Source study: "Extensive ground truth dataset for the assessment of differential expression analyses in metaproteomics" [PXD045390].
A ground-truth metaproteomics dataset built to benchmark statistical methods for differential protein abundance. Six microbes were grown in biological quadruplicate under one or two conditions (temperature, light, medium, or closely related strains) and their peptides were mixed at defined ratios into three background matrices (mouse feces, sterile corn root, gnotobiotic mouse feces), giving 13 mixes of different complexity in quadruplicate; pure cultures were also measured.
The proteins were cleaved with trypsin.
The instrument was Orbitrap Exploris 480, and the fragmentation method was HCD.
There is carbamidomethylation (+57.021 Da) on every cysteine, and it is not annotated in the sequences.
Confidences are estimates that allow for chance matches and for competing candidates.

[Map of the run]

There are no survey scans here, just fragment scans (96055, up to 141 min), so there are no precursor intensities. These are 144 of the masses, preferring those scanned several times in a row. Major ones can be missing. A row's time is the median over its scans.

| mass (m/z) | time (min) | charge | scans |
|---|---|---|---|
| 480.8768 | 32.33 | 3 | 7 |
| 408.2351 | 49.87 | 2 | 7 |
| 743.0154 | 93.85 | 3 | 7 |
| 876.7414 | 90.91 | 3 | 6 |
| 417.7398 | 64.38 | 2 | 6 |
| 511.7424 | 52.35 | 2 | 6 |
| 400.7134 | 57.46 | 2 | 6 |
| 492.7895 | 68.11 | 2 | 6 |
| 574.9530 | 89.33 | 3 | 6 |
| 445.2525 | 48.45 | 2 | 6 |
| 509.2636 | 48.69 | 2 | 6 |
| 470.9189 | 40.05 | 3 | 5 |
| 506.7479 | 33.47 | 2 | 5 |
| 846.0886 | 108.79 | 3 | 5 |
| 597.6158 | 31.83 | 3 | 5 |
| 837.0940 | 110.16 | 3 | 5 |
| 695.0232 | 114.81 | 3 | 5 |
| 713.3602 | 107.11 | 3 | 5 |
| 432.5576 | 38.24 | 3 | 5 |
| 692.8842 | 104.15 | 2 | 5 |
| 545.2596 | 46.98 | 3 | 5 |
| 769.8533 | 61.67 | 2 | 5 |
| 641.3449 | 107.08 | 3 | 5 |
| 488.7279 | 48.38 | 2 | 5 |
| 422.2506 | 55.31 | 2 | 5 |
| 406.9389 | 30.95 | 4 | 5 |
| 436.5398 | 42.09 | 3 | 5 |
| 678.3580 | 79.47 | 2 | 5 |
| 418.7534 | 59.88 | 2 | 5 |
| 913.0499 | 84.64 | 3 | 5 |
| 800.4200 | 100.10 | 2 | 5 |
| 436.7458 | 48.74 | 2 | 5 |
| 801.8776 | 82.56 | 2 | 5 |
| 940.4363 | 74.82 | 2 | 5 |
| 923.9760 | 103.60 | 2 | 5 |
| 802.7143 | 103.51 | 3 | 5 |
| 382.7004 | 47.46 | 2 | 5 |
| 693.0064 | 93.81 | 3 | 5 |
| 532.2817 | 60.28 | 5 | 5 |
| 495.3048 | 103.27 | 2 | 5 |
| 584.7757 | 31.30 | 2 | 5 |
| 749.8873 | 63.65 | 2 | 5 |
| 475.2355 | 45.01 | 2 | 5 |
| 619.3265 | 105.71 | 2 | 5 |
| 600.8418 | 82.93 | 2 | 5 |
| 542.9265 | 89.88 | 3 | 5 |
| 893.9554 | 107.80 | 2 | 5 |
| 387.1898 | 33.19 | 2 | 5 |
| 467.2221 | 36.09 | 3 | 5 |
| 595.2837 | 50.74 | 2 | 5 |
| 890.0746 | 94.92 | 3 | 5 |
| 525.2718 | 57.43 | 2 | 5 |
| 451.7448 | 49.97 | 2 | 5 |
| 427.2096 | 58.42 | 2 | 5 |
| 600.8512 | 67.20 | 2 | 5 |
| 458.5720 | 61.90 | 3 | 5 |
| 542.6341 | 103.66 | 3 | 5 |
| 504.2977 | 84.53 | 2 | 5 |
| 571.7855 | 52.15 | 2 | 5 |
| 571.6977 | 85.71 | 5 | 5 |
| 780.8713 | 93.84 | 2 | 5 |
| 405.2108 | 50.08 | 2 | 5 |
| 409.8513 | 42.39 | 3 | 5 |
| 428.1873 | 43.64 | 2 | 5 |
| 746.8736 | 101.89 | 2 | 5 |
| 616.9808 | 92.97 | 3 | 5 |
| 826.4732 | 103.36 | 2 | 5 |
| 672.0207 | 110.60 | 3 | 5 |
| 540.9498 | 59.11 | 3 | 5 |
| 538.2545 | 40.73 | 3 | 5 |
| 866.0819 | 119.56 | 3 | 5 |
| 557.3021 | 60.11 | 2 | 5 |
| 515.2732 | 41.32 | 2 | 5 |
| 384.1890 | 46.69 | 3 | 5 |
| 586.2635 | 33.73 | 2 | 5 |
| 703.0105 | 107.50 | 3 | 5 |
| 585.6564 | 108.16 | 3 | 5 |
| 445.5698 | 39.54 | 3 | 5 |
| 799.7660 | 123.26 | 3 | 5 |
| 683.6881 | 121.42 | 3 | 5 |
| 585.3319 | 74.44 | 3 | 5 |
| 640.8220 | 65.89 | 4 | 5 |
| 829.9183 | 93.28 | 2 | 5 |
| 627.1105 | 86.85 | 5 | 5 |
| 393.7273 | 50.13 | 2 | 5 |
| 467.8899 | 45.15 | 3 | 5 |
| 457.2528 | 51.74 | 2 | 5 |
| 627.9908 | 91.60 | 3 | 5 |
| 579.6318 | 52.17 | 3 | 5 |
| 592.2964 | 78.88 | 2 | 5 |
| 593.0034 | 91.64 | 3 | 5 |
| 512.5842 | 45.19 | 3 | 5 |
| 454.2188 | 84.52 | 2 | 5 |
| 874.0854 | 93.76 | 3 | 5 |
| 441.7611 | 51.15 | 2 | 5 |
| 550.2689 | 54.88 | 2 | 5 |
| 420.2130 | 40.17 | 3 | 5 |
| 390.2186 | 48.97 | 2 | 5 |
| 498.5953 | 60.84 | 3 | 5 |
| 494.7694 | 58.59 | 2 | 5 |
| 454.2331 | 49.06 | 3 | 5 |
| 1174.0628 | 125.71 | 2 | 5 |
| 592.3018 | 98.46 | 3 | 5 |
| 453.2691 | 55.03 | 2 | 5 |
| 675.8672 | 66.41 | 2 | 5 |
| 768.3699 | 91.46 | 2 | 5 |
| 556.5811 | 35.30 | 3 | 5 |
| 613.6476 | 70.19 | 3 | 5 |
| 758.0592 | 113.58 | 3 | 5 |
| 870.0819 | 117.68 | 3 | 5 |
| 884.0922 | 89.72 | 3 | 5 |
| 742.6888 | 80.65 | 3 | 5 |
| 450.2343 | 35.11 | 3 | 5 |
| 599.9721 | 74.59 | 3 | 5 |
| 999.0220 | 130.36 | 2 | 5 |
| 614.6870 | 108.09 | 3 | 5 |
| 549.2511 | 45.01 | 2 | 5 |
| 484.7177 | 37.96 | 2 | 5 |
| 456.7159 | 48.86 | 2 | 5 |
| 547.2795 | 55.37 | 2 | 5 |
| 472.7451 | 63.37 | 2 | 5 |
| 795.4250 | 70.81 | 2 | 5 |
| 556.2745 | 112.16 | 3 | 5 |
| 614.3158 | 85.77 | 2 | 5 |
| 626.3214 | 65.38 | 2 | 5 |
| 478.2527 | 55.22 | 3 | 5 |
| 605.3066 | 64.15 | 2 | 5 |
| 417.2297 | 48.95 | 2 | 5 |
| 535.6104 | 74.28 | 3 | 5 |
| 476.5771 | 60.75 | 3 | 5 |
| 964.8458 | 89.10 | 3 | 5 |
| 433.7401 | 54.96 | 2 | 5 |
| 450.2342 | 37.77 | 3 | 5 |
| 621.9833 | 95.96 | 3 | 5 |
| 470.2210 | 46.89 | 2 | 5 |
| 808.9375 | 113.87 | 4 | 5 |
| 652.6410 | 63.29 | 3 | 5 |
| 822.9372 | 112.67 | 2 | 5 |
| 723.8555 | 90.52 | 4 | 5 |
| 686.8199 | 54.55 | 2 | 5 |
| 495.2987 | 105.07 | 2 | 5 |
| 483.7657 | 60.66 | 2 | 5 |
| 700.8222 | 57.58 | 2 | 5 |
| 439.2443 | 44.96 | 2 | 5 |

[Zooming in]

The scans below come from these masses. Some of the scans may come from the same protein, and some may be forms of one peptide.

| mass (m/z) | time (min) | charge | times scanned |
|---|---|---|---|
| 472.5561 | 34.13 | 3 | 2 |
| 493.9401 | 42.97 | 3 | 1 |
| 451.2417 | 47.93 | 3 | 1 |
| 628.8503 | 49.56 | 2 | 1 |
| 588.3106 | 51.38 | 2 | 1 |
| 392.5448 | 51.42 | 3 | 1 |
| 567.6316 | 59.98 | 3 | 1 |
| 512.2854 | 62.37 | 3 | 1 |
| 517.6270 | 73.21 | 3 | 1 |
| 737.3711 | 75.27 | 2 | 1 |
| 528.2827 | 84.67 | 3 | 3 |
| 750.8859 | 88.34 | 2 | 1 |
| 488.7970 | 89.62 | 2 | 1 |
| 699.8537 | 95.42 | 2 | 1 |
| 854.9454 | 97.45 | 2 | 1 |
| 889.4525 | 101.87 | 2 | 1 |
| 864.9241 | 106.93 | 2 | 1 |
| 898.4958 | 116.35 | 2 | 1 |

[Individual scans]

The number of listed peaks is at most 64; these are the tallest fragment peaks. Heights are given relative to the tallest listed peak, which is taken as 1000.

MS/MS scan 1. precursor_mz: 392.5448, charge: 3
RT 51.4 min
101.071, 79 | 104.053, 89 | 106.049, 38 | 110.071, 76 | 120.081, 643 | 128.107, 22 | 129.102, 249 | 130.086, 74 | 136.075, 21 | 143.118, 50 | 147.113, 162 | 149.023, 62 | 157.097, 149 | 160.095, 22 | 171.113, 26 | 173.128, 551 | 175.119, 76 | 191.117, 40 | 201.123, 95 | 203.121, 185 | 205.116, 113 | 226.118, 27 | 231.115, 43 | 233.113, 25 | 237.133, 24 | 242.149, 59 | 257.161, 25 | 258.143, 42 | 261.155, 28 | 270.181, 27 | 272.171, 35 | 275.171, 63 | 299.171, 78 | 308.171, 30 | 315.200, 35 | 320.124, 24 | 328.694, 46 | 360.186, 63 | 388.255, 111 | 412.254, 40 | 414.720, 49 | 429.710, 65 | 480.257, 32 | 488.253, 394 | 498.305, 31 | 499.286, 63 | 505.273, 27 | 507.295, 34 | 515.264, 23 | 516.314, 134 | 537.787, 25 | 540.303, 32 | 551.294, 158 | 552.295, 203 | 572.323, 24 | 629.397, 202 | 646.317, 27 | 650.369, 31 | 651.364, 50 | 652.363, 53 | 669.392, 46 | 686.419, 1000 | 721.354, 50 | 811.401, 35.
Fragment ions: y1+ +R (175.119), y2+ +P (272.171), y5++ +VER (328.694), y7++ +GD (414.720), y8++ +F (488.253), y9++ +V (537.787), b2+ +TV (201.123), y7-NH3+ (811.401), a2+ (173.128), FGD internal (320.124), immonium F (120.081)
ID: TVFGDVERPR [99%]
Source protein: Dehydrogenase/oxidoreductase (RL1497, Q1MJ68, Rhizobium johnstonii)

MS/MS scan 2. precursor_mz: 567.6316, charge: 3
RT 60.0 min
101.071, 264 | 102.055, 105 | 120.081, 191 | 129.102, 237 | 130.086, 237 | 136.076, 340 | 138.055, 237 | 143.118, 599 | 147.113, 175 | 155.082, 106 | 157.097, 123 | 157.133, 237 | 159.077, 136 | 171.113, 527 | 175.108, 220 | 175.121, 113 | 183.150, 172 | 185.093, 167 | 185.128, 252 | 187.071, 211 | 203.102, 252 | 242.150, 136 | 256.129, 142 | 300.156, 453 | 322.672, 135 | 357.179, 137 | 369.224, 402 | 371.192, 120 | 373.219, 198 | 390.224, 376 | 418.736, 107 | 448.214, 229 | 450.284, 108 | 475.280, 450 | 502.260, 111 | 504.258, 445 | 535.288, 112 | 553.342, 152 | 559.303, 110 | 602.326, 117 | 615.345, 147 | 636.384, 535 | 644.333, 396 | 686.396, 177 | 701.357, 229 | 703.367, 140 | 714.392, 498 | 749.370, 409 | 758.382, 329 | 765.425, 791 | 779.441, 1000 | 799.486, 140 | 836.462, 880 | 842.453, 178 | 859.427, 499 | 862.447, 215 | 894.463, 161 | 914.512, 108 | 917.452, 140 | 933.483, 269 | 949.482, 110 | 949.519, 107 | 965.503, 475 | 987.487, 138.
Fragment ions: y1+ +R (175.121), y4+ +ESG (448.214), y6+ +PV (644.333), y6++ (322.672), y7+ +G (701.357), y8+ +G (758.382), y9+ +T (859.427), y10+ +Q (987.487), b4+ (504.258), b6+ +PI (714.392), b7+ +Q (842.453), a6+ (686.396), immonium Q (101.071), immonium E (102.055), immonium F (120.081)
ID: AREFPIQTGGPVESGR [99%]
Source protein: UPF0301 protein RL1035 (RL1035, Q1MKH3, Rhizobium johnstonii)
Apparently also in the isolation window: AVADPEALPPR, 2+, precursor 568.31. Ions: b2+ (171.113), b3+ (242.150), b4+ (357.179), y3+ (369.224), y5+ (553.342), y7+ (779.441), y8+ (894.463), y9+ (965.503)

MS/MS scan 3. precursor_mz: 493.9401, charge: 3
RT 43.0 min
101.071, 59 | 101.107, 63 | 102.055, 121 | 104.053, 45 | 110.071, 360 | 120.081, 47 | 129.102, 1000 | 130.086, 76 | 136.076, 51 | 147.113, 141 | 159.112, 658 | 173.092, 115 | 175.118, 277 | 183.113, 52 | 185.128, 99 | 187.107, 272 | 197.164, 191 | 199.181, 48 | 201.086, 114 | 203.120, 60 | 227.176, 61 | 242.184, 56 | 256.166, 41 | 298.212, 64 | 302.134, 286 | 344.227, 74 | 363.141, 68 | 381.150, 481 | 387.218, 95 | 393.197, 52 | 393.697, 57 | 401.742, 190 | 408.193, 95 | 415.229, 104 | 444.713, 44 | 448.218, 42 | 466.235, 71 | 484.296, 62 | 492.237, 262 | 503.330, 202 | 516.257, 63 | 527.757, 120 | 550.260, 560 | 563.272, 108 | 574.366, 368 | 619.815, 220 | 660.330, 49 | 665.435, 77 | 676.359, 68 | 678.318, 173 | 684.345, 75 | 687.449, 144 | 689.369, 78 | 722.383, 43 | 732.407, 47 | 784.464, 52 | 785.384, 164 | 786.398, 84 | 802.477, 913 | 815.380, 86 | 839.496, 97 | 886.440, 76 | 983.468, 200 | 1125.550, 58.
Fragment ions: y1+ +R (175.118), y4+ +PYD (550.260), y5+ +Q (678.318), y6+ +H (815.380), y6++ (408.193), y8+ +PA (983.468), y8++ (492.237), y9++ +A (527.757), y10+ +A (1125.550), y10++ (563.272), y11++ +L (619.815), y12++ +I (676.359), b2+ +KI (242.184), b7+ (665.435), b8++ +H (401.742), a1+ (101.107), LAA internal (256.166), ILA internal (298.212), immonium Q (101.071), immonium H (110.071), immonium Y (136.076)
ID: KILAAPAHQPYDR [99%]
Source protein: Dehydrogenase/oxidoreductase (RL1497, Q1MJ68, Rhizobium johnstonii)
Apparently also in the isolation window: SVDLATVKR, 2+, precursor 494.79. Ions: b2+ (187.107), b3+ (302.134), y4+ (503.330), y5+ (574.366), y6+ (687.449), y7+ (802.477)

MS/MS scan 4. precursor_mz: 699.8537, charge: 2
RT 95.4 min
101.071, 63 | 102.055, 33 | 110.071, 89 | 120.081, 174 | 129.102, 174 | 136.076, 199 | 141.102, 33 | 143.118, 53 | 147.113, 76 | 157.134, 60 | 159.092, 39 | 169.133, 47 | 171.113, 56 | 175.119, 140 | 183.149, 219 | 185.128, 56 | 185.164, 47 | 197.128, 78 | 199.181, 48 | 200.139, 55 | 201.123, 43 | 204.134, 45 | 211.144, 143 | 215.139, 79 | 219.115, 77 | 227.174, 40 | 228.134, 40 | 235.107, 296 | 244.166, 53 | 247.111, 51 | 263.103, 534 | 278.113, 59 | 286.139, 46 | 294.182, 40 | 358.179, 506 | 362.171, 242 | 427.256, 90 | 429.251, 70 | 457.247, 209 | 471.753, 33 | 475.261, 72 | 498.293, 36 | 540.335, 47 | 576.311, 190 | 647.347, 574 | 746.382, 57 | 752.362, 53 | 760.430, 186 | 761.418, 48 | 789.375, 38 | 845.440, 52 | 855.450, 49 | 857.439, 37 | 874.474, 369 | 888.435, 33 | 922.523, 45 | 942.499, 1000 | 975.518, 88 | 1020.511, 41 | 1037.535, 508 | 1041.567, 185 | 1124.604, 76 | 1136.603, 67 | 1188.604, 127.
Fragment ions: y1+ +R (175.119), y5+ (475.261), y6+ +T (576.311), y7+ +A (647.347), y8+ +I (760.430), y9+ +N (874.474), y10+ +Y (1037.535), y11+ +V (1136.603), b2+ +DF (263.103), b3+ +V (362.171), b6+ +YNI (752.362), y5-H2O+ (457.247), y9-NH3+ (857.439), y10-NH3+ (1020.511), a2+ (235.107), IA-CO internal (157.134), IA internal (185.128), NI-CO internal (200.139), NI internal (228.134), YN internal (278.113), immonium F (120.081), immonium Y (136.076)
ID: DFVYNIATSAAAR [99%]
Source protein: PfkB family sugar kinase (RL0642, Q1MLL7, Rhizobium johnstonii)

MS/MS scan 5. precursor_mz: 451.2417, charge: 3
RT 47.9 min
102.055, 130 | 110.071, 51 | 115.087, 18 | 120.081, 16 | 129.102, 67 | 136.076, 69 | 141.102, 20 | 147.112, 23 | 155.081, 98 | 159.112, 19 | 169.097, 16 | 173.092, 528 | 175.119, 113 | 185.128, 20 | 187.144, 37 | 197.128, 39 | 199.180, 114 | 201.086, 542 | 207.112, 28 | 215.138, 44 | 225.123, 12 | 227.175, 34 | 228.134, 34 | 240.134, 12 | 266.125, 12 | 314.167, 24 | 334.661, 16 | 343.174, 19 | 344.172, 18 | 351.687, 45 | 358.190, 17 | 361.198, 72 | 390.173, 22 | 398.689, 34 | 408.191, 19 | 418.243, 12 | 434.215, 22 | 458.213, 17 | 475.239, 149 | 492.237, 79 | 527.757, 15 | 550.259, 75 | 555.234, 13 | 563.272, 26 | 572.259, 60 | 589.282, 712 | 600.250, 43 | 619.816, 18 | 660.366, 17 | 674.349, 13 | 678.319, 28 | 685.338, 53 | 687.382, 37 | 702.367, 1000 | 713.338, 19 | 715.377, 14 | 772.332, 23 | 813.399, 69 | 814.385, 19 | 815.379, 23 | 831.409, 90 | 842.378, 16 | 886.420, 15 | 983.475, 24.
Against scan 3, this peptide measures about 128.10 Da lighter. Shared peaks include that scan's y5+, y6+, y6++, y8+, y8++, y9++, y10++ and y11++.
Fragment ions: y1+ +R (175.119), y4+ +PYD (550.259), y5+ +Q (678.319), y6+ +H (815.379), y6++ (408.191), y7+ +A (886.420), y8+ +P (983.475), y8++ (492.237), y9++ +A (527.757), y10++ +A (563.272), y11++ +L (619.816), b2+ +IL (227.175), a2+ (199.180), immonium H (110.071), immonium Y (136.076)
ID: ILAAPAHQPYDR [90%]
Source protein: Dehydrogenase/oxidoreductase (RL1497, Q1MJ68, Rhizobium johnstonii)

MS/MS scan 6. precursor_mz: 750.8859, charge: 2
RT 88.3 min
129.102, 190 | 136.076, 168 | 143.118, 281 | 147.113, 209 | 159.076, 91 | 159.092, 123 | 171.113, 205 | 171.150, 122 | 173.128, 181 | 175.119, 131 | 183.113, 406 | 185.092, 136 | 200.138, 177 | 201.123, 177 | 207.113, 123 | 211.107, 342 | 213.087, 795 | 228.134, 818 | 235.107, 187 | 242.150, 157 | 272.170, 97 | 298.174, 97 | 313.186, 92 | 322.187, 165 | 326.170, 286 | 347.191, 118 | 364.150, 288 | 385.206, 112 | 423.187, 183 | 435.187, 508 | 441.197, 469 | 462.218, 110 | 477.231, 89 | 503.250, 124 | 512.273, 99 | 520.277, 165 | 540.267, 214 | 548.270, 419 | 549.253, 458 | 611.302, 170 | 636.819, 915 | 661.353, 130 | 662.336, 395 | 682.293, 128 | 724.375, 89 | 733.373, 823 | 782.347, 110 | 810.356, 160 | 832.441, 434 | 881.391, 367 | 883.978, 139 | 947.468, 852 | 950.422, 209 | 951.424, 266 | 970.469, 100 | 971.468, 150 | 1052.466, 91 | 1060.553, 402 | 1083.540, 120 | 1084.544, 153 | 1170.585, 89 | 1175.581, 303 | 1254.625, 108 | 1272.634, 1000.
Fragment ions: no assignments
ID: no reliable match
Seems to contain ions of: LNPDIDVAISDAEK, 2+, precursor 750.38. Ions: y1+ (147.113), b2+ (228.134), y3+ (347.191), y4+ (462.218), y5+ (549.253), y6+ (662.336), y7+ (733.373), y8+ (832.441), y9+ (947.468), y10+ (1060.553), y11+ (1175.581), y12+ (1272.634)

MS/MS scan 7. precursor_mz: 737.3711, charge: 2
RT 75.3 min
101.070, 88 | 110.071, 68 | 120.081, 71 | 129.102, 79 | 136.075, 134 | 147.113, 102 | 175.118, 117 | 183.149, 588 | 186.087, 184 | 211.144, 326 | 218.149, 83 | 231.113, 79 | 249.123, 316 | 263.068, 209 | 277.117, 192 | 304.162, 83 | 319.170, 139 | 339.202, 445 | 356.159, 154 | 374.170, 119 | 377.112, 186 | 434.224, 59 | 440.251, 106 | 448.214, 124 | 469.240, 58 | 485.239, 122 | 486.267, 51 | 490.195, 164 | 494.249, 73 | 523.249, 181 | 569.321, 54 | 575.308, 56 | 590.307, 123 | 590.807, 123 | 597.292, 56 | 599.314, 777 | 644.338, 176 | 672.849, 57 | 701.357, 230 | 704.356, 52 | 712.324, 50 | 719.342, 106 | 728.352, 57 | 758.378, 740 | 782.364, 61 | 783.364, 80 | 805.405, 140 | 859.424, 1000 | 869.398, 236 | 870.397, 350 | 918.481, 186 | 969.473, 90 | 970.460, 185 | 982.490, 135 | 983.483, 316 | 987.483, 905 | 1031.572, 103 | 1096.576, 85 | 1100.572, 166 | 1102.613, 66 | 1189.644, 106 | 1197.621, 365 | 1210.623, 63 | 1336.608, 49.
Compared with scan 2, the neutral mass is about 227.15 Da lighter. The peaks in common include that scan's y1+, y4+, y6+, y7+, y8+, y9+ and y10+. Shifted by that mass: that scan's b4+ to 277.117 (b2+ here).
Fragment ions: y1+ +R (175.118), y3+ +SG (319.170), y4+ +E (448.214), y6+ +PV (644.338), y7+ +G (701.357), y8+ +G (758.378), y9+ +T (859.424), y10+ +Q (987.483), y10++ (494.249), y11+ +I (1100.572), y12+ +P (1197.621), y12++ (599.314), y13++ +F (672.849), b2+ +EF (277.117), b3+ +P (374.170), y10-H2O+ (969.473), y10-NH3+ (970.460), y10-H2O++ (485.239), y12-H2O++ (590.307), y12-NH3++ (590.807), b3-H2O+ (356.159), b4-H2O+ (469.240), a2+ (249.123), PI-CO internal (183.149), PI internal (211.144), PIQ internal (339.202), PIQT internal (440.251), FPIQ internal (486.267), immonium Q (101.070), immonium F (120.081)
ID: EFPIQTGGPVESGR [99%]
Source protein: UPF0301 protein RL1035 (RL1035, Q1MKH3, Rhizobium johnstonii)
Apparently also in the isolation window: M[Oxidation]DNLLSANYTDAK, 2+, precursor 736.34. Ions: y1+ (147.113), y2+ (218.149), b2+ (263.068), b3+ (377.112), y4+ (434.224), b4+ (490.195), y7+ (782.364), y8+ (869.398)

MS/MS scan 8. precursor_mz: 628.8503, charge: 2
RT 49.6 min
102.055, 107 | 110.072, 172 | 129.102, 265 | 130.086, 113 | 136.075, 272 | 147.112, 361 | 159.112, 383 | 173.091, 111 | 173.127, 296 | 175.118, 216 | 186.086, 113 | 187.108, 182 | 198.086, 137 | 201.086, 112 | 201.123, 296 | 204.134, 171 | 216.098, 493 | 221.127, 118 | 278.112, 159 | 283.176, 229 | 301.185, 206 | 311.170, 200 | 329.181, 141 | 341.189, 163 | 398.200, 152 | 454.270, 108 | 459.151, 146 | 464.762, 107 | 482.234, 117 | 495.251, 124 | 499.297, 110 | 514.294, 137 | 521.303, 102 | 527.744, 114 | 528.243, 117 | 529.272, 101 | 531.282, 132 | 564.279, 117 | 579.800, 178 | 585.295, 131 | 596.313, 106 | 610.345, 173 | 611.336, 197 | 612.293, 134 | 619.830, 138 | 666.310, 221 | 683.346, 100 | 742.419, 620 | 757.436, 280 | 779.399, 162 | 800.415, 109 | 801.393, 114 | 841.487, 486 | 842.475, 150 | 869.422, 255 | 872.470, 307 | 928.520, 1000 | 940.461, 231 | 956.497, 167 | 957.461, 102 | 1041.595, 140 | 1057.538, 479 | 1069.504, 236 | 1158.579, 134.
Fragment ions: y1+ +K (147.112), y6+ (742.419), y7+ +V (841.487), y8+ +S (928.520), y8++ (464.762), y9+ +L (1041.595), y9++ (521.303), b3+ +GGT (216.098), b4+ +L (329.181), y1-H2O+ (129.102), y1-NH3+ (130.086), b3-H2O+ (198.086), b4-H2O+ (311.170), b5-H2O+ (398.200), b7-H2O+ (612.293), a4+ (301.185)
ID: GGTLSVDPNIRK [45%]; or GGTLSVDPNLRK [45%]
Source protein: PfkB family sugar kinase (RL0642, Q1MLL7, Rhizobium johnstonii)

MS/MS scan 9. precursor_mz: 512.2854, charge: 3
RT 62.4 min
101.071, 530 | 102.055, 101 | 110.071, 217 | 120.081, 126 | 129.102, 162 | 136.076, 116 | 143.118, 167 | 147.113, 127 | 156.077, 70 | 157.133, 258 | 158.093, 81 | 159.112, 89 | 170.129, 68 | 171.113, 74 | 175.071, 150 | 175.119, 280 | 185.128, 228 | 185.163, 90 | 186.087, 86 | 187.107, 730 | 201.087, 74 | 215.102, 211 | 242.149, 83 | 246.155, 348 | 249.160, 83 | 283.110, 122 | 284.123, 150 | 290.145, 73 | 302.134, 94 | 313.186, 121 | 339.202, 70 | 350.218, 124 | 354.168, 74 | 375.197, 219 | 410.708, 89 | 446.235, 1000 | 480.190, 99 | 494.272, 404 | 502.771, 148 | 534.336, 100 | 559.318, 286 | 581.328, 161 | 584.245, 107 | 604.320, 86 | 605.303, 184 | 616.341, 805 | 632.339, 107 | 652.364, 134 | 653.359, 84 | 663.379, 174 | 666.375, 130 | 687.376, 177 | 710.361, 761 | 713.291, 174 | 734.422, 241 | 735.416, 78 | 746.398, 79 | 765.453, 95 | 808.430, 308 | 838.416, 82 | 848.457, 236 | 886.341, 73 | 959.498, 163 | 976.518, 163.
Fragment ions: y1+ +R (175.119), y2+ +A (246.155), y3+ +E (375.197), y4+ +A (446.235), y5+ +L (559.318), y6+ +G (616.341), y7+ +A (687.376), b3+ +LVH (350.218), b5+ +LA (534.336), b6+ +E (663.379), b7+ +A (734.422), b8+ +N (848.457), b10+ +AG (976.518), y1-NH3+ (158.093), b10-NH3+ (959.498), a2+ (185.163), AGL internal (242.149), AGLA internal (313.186), immonium E (102.055), immonium H (110.071)
ID: LVHLAEANAGLAEAR [99%]
Source protein: Dehydrogenase/oxidoreductase (RL1497, Q1MJ68, Rhizobium johnstonii)

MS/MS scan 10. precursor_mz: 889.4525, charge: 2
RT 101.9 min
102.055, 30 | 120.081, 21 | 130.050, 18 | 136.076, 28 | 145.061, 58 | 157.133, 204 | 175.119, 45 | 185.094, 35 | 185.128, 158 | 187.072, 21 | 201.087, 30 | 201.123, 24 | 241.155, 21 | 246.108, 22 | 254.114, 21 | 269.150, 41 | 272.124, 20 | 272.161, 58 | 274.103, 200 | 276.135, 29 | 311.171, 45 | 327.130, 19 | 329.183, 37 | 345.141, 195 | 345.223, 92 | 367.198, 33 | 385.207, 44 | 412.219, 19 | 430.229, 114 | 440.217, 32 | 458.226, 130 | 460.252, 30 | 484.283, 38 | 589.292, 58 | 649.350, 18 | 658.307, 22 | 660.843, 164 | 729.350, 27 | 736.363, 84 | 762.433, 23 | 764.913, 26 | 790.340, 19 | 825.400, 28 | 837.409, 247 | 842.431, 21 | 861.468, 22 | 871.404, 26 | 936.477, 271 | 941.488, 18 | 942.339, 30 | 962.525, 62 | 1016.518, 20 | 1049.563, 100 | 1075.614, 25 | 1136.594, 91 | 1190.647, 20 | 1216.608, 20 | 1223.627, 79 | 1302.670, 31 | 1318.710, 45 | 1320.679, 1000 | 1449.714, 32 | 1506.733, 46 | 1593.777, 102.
Fragment ions: y1+ +R (175.119), y3+ +GL (345.223), y4+ +D (460.252), y5+ +E (589.292), y6+ +F (736.363), y7+ +T (837.409), y8+ +V (936.477), y9+ +I (1049.563), y10+ +S (1136.594), y11+ +S (1223.627), y12+ +P (1320.679), y12++ (660.843), y13+ +E (1449.714), y14+ +G (1506.733), y15+ +S (1593.777), b2+ +AI (185.128), b3+ +S (272.161), b4+ +G (329.183), b5+ +E (458.226), b9+ (842.431), b10+ +V (941.488), y12-H2O+ (1302.670), b4-H2O+ (311.171), b5-H2O+ (440.217), a2+ (157.133), a5+ (430.229), SG internal (145.061), PS internal (185.094), GE internal (187.072), IS internal (201.123), PSS-H2O internal (254.114), PSS internal (272.124), SGE internal (274.103), PSSI internal (385.207), immonium E (102.055), immonium F (120.081)
ID: AISGEPSSIVTFEDGLR [99%]
Source protein: Dehydrogenase/oxidoreductase (RL1497, Q1MJ68, Rhizobium johnstonii)

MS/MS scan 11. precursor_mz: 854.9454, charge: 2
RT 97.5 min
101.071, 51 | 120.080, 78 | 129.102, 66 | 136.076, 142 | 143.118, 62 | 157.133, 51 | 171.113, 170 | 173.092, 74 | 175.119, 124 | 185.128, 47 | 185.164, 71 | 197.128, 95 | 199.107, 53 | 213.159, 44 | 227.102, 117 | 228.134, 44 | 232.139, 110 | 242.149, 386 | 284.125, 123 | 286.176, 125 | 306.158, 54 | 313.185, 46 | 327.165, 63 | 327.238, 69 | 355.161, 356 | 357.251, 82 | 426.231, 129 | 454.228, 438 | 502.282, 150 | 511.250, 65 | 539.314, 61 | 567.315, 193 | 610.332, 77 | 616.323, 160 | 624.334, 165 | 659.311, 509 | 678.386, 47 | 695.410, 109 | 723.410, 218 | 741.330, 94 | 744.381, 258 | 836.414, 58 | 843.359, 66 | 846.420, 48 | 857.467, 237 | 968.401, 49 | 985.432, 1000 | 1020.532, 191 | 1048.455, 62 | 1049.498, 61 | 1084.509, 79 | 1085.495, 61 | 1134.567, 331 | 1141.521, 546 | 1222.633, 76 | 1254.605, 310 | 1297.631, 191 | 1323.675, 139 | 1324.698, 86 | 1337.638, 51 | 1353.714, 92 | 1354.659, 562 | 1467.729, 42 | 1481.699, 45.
Fragment ions: y1+ +R (175.119), y2+ +M (306.158), y4+ +PV (502.282), y5+ +N (616.323), y6+ +Q (744.381), y7+ +I (857.467), y8+ +Y (1020.532), y9+ +N (1134.567), y10+ +Y (1297.631), y11+ +G (1354.659), y12+ +L (1467.729), b2+ +VA (171.113), b3+ +A (242.149), y11-NH3+ (1337.638), a2+ (143.118), p-NH3++ (846.420), AALG internal (313.185), immonium Q (101.071), immonium Y (136.076)
ID: VAALGYNYIQNPVMR [99%]
Source protein: Dehydrogenase/oxidoreductase (RL1497, Q1MJ68, Rhizobium johnstonii)

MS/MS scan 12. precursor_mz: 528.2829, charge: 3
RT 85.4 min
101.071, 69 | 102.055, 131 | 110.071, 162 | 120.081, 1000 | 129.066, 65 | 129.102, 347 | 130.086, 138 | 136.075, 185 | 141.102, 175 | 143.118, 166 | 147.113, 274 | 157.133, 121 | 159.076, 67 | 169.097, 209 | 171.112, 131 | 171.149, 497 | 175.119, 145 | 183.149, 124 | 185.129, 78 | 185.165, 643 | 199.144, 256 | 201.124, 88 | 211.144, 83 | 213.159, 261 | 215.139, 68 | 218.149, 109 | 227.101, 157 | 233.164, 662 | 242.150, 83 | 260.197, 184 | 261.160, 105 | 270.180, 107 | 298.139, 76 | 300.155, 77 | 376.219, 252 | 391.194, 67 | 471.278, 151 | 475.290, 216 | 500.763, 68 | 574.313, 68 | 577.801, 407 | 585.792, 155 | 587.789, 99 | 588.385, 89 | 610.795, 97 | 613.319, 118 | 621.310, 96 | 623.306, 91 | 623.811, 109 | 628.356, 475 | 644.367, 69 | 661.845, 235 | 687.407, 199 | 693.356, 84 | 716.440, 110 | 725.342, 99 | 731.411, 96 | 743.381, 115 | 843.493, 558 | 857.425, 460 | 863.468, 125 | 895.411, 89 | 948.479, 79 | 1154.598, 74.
Fragment ions: y1+ +K (147.113), y2+ +L (260.197), y6+ (693.356), y8+ +GL (863.468), y9++ +H (500.763), y11+ +PG (1154.598), y11++ (577.801), y12++ +A (613.319), y13++ +P (661.845), b2+ +FI (261.160), y1-H2O+ (129.102), y1-NH3+ (130.086), a2+ (233.164), immonium H (110.071), immonium F (120.081)
ID: FIPAPGHGLGFNDLK [99%]
Source protein: Dehydrogenase/oxidoreductase (RL1497, Q1MJ68, Rhizobium johnstonii)

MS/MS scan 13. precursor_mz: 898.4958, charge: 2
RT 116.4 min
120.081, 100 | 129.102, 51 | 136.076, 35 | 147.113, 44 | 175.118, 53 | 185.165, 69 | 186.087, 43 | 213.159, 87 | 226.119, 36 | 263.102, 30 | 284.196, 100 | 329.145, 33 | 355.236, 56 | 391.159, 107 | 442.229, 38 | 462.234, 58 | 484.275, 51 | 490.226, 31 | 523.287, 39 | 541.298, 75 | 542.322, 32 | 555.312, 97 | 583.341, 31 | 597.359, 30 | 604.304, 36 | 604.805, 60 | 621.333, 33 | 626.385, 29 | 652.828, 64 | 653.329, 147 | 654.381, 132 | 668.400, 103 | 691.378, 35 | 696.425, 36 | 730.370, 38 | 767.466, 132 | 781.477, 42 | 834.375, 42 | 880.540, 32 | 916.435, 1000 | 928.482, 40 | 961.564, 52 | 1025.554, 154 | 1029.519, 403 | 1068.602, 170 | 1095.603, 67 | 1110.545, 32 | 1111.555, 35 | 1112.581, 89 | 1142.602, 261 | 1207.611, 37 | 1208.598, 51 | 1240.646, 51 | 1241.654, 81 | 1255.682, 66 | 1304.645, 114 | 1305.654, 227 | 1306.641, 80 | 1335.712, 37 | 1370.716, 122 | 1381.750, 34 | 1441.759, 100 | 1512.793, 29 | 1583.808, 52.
Fragment ions: y1+ +R (175.118), y8+ (916.435), y9+ +L (1029.519), y10+ +L (1142.602), y11+ +L (1255.682), y12+ +D (1370.716), y13+ +A (1441.759), y14+ +A (1512.793), y15+ +A (1583.808), b2+ +LV (213.159), b3+ +A (284.196), b4+ +A (355.236), b6+ +AD (541.298), b7+ +L (654.381), b8+ +L (767.466), b9+ +L (880.540), b6-H2O+ (523.287), a2+ (185.165), a7+ (626.385), AAAD internal (329.145)
ID: LVAAADLLLPSGEELER [99%]
Source protein: PfkB family sugar kinase (RL0642, Q1MLL7, Rhizobium johnstonii)

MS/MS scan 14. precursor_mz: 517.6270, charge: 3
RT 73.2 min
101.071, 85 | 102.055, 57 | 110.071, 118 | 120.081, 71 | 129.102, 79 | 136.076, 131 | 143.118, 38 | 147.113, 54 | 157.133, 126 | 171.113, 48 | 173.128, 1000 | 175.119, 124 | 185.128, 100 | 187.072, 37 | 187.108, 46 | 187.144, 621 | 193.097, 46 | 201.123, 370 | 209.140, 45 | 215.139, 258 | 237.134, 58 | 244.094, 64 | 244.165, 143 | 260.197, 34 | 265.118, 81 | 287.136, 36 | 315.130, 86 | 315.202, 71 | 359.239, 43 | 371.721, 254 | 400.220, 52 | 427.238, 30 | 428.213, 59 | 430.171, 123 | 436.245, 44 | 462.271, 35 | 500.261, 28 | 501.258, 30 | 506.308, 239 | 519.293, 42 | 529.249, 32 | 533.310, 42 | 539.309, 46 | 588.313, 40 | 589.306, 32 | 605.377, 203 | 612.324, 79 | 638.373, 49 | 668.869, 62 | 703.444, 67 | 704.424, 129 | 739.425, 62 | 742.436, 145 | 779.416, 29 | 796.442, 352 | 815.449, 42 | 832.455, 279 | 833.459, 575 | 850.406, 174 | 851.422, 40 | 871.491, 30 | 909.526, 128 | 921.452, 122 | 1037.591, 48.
Fragment ions: y1+ +R (175.119), y4+ +NHI (539.309), y5+ +V (638.373), y6+ +T (739.425), y7+ +G (796.442), y8+ +I (909.526), y10+ +GA (1037.591), y10++ (519.293), y12++ +GE (612.324), y13++ +I (668.869), b2+ +TL (215.139), y7-NH3+ (779.416), a2+ (187.144), GEG internal (244.094), GEGA internal (315.130), immonium E (102.055), immonium H (110.071)
ID: TLIGEGAIGTVNHIR [99%]
Source protein: Dehydrogenase/oxidoreductase (RL1497, Q1MJ68, Rhizobium johnstonii)
Apparently also in the isolation window: TVEGLAFAPK, 2+, precursor 516.79. Ions: y1+ (147.113), b2+ (201.123), y2+ (244.165), y3+ (315.202), y4+ (462.271), y5+ (533.310), y8+ (832.455)

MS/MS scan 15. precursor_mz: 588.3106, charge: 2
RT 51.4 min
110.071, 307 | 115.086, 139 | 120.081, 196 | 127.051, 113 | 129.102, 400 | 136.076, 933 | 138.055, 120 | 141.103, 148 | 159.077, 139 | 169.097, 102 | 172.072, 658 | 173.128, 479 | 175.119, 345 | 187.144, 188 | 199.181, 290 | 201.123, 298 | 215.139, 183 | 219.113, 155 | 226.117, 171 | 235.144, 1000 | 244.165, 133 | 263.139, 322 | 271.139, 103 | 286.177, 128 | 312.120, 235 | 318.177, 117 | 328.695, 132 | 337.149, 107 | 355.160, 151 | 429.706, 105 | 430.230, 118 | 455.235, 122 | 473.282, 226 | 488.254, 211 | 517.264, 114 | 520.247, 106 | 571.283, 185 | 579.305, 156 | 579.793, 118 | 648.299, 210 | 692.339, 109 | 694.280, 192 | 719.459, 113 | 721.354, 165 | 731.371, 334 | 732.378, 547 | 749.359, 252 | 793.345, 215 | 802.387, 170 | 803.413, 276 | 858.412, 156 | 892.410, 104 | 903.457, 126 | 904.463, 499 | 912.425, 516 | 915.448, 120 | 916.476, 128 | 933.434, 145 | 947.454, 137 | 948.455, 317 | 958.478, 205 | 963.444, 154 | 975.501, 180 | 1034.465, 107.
Same neutral mass as scan 1, at another charge and at about the same time. The peaks in common include scan 1's b2+, y1+, y5++ and y8++.
Fragment ions: y1+ +R (175.119), y5++ (328.695), y8+ +FGD (975.501), y8++ (488.254), b2+ +TV (201.123), y8-NH3+ (958.478), a2+ (173.128), p-H2O++ (579.305), p-NH3++ (579.793), immonium F (120.081)
ID: TVFGDVERPR [90%]
Source protein: Dehydrogenase/oxidoreductase (RL1497, Q1MJ68, Rhizobium johnstonii)
Apparently also in the isolation window: YVYGTAAMNGK, 2+, precursor 587.78. Ions: b2+ (263.139), y3+ (318.177), y7+ (692.339), y8+ (749.359), y9+ (912.425)

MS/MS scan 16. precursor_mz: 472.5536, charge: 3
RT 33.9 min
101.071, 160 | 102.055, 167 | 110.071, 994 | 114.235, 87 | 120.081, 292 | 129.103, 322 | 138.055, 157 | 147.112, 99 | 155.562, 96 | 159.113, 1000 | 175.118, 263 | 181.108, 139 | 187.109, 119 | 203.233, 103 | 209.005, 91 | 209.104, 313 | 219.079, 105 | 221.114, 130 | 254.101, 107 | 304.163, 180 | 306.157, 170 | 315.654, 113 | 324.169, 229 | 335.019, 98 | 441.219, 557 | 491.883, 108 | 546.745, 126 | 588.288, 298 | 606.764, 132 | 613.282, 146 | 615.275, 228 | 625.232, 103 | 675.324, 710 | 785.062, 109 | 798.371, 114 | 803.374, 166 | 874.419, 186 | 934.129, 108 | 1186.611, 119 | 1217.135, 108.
Fragment ions: y1+ +R (175.118), y2+ +E (304.163), y3+ +H (441.219), y3++ (221.114), y4+ +F (588.288), y5+ +S (675.324), y6+ +Q (803.374), y7+ +A (874.419), y9++ +AM[Oxidation] (546.745), y10++ +H (615.275), b2+ +SV (187.109), b3+ +H (324.169), b6+ +AM[Oxidation]A (613.282), y10-NH3++ (606.764), b3-H2O+ (306.157), a2+ (159.113), HA-CO internal (181.108), HA internal (209.104), AM[Oxidation] internal (219.079), immonium Q (101.071), immonium E (102.055), immonium H (110.071), immonium F (120.081)
ID: SVHAM[Oxidation]AQSFHER [99%]
Source protein: Dehydrogenase/oxidoreductase (RL1497, Q1MJ68, Rhizobium johnstonii)

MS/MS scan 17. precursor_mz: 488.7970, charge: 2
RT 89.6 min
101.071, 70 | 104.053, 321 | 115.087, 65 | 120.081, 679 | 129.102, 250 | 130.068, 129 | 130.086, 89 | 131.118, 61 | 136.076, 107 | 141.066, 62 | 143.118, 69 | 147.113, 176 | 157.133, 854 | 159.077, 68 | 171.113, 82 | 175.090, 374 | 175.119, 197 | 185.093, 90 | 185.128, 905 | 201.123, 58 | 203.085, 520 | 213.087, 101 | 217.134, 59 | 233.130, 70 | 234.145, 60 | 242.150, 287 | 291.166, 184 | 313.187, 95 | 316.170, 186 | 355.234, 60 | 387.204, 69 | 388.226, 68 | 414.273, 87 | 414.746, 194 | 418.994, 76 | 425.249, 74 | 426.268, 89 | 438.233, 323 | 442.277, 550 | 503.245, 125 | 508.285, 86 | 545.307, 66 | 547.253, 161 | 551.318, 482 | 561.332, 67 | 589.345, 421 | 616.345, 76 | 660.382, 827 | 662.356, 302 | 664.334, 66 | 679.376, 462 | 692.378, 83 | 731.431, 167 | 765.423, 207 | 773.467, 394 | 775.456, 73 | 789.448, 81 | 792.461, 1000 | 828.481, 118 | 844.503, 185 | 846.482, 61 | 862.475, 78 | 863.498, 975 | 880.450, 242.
Fragment ions: y1+ +K (147.113), y2+ +S (234.145), y3+ +G (291.166), y4+ +F (438.233), y5+ +I (551.318), y6+ +Q (679.376), y7+ +L (792.461), y8+ +A (863.498), b2+ +IA (185.128), b4+ +LQ (426.268), y1-H2O+ (129.102), y1-NH3+ (130.086), y6-NH3+ (662.356), a2+ (157.133), LQ internal (242.150), ALQ internal (313.187), LQI internal (355.234), immonium Q (101.071), immonium F (120.081)
ID: IALQIFGSK [99%]
Source protein: Dehydrogenase/oxidoreductase (RL1497, Q1MJ68, Rhizobium johnstonii)
Apparently also in the isolation window: MAIAFPAVR, 2+, precursor 488.28. Ions: y1+ (175.119), b2+ (203.085), b3+ (316.170), b4+ (387.204), y4+ (442.277), y5+ (589.345), y6+ (660.382), y7+ (773.467), y8+ (844.503)

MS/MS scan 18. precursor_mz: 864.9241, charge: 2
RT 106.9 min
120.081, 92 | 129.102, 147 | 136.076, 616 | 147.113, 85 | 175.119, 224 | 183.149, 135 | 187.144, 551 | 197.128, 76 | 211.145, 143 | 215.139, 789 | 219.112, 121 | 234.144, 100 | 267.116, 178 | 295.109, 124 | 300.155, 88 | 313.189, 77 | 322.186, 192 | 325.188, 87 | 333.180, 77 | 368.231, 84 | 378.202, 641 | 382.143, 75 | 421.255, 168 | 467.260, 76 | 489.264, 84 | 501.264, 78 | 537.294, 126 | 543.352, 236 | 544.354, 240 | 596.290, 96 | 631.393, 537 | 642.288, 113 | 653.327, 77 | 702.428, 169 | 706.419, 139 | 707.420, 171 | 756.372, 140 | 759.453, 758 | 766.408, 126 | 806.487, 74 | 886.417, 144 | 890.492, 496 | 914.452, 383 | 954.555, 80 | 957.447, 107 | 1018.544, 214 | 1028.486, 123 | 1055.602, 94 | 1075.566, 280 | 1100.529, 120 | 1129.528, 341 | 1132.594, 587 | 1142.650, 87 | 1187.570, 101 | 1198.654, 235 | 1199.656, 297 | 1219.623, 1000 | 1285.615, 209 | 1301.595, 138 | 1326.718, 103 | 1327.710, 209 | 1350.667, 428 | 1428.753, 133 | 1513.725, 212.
Fragment ions: y7+ (642.288), y9+ +ML (886.417), y10+ +A (957.447), y11+ +A (1028.486), y12+ +T (1129.528), y14+ +GV (1285.615), b4+ (313.189)
ID: ALAGMGVTAAMLSAEAGHA [90%]
Source protein: UPF0301 protein RL1035 (RL1035, Q1MKH3, Rhizobium johnstonii) (or a close relative)

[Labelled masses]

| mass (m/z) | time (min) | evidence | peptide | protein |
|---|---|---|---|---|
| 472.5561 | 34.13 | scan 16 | SVHAM[Oxidation]AQSFHER | Dehydrogenase/oxidoreductase (Q1MJ68) |
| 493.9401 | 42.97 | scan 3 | KILAAPAHQPYDR | Dehydrogenase/oxidoreductase (Q1MJ68) |
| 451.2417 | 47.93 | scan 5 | ILAAPAHQPYDR | Dehydrogenase/oxidoreductase (Q1MJ68) |
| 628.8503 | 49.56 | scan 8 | GGTLSVDPNIRK (I or L uncertain) | PfkB family sugar kinase (Q1MLL7) |
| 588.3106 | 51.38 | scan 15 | TVFGDVERPR | Dehydrogenase/oxidoreductase (Q1MJ68) |
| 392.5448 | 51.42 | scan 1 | TVFGDVERPR | Dehydrogenase/oxidoreductase (Q1MJ68) |
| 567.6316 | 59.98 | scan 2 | AREFPIQTGGPVESGR | RL1035 |
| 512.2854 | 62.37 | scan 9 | LVHLAEANAGLAEAR | Dehydrogenase/oxidoreductase (Q1MJ68) |
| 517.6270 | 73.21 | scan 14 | TLIGEGAIGTVNHIR | Dehydrogenase/oxidoreductase (Q1MJ68) |
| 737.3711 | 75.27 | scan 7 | EFPIQTGGPVESGR | RL1035 |
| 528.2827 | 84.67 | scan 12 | FIPAPGHGLGFNDLK | Dehydrogenase/oxidoreductase (Q1MJ68) |
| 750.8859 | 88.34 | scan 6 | unassigned | - |
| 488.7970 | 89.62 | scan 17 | IALQIFGSK | Dehydrogenase/oxidoreductase (Q1MJ68) |
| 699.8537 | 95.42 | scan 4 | DFVYNIATSAAAR | PfkB family sugar kinase (Q1MLL7) |
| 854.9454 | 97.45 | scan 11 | VAALGYNYIQNPVMR | Dehydrogenase/oxidoreductase (Q1MJ68) |
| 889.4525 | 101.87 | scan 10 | AISGEPSSIVTFEDGLR | Dehydrogenase/oxidoreductase (Q1MJ68) |
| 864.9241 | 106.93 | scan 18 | ALAGMGVTAAMLSAEAGHA | RL1035 (or a close relative) |
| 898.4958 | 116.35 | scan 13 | LVAAADLLLPSGEELER | PfkB family sugar kinase (Q1MLL7) |

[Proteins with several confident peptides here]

- Scans 1, 3, 5, 9, 10, 11, 12, 14, 15, 16 and 17: 10 peptides of Dehydrogenase/oxidoreductase (RL1497, Q1MJ68, Rhizobium johnstonii). These scans cover residues 27-51, 125-139, 143-157, 260-268, 297-324, 334-350 and 354-365 of its 371 residues.
- Scans 2, 7 and 18: 3 peptides of UPF0301 protein RL1035 (RL1035, Q1MKH3, Rhizobium johnstonii). These scans cover residues 81-96 and 183-201 of its 201 residues. 1 of the peptides could also come from a close relative.
- Scans 4, 8 and 13: 3 peptides of PfkB family sugar kinase (RL0642, Q1MLL7, Rhizobium johnstonii). These scans cover residues 112-124, 168-179 and 194-210 of its 325 residues.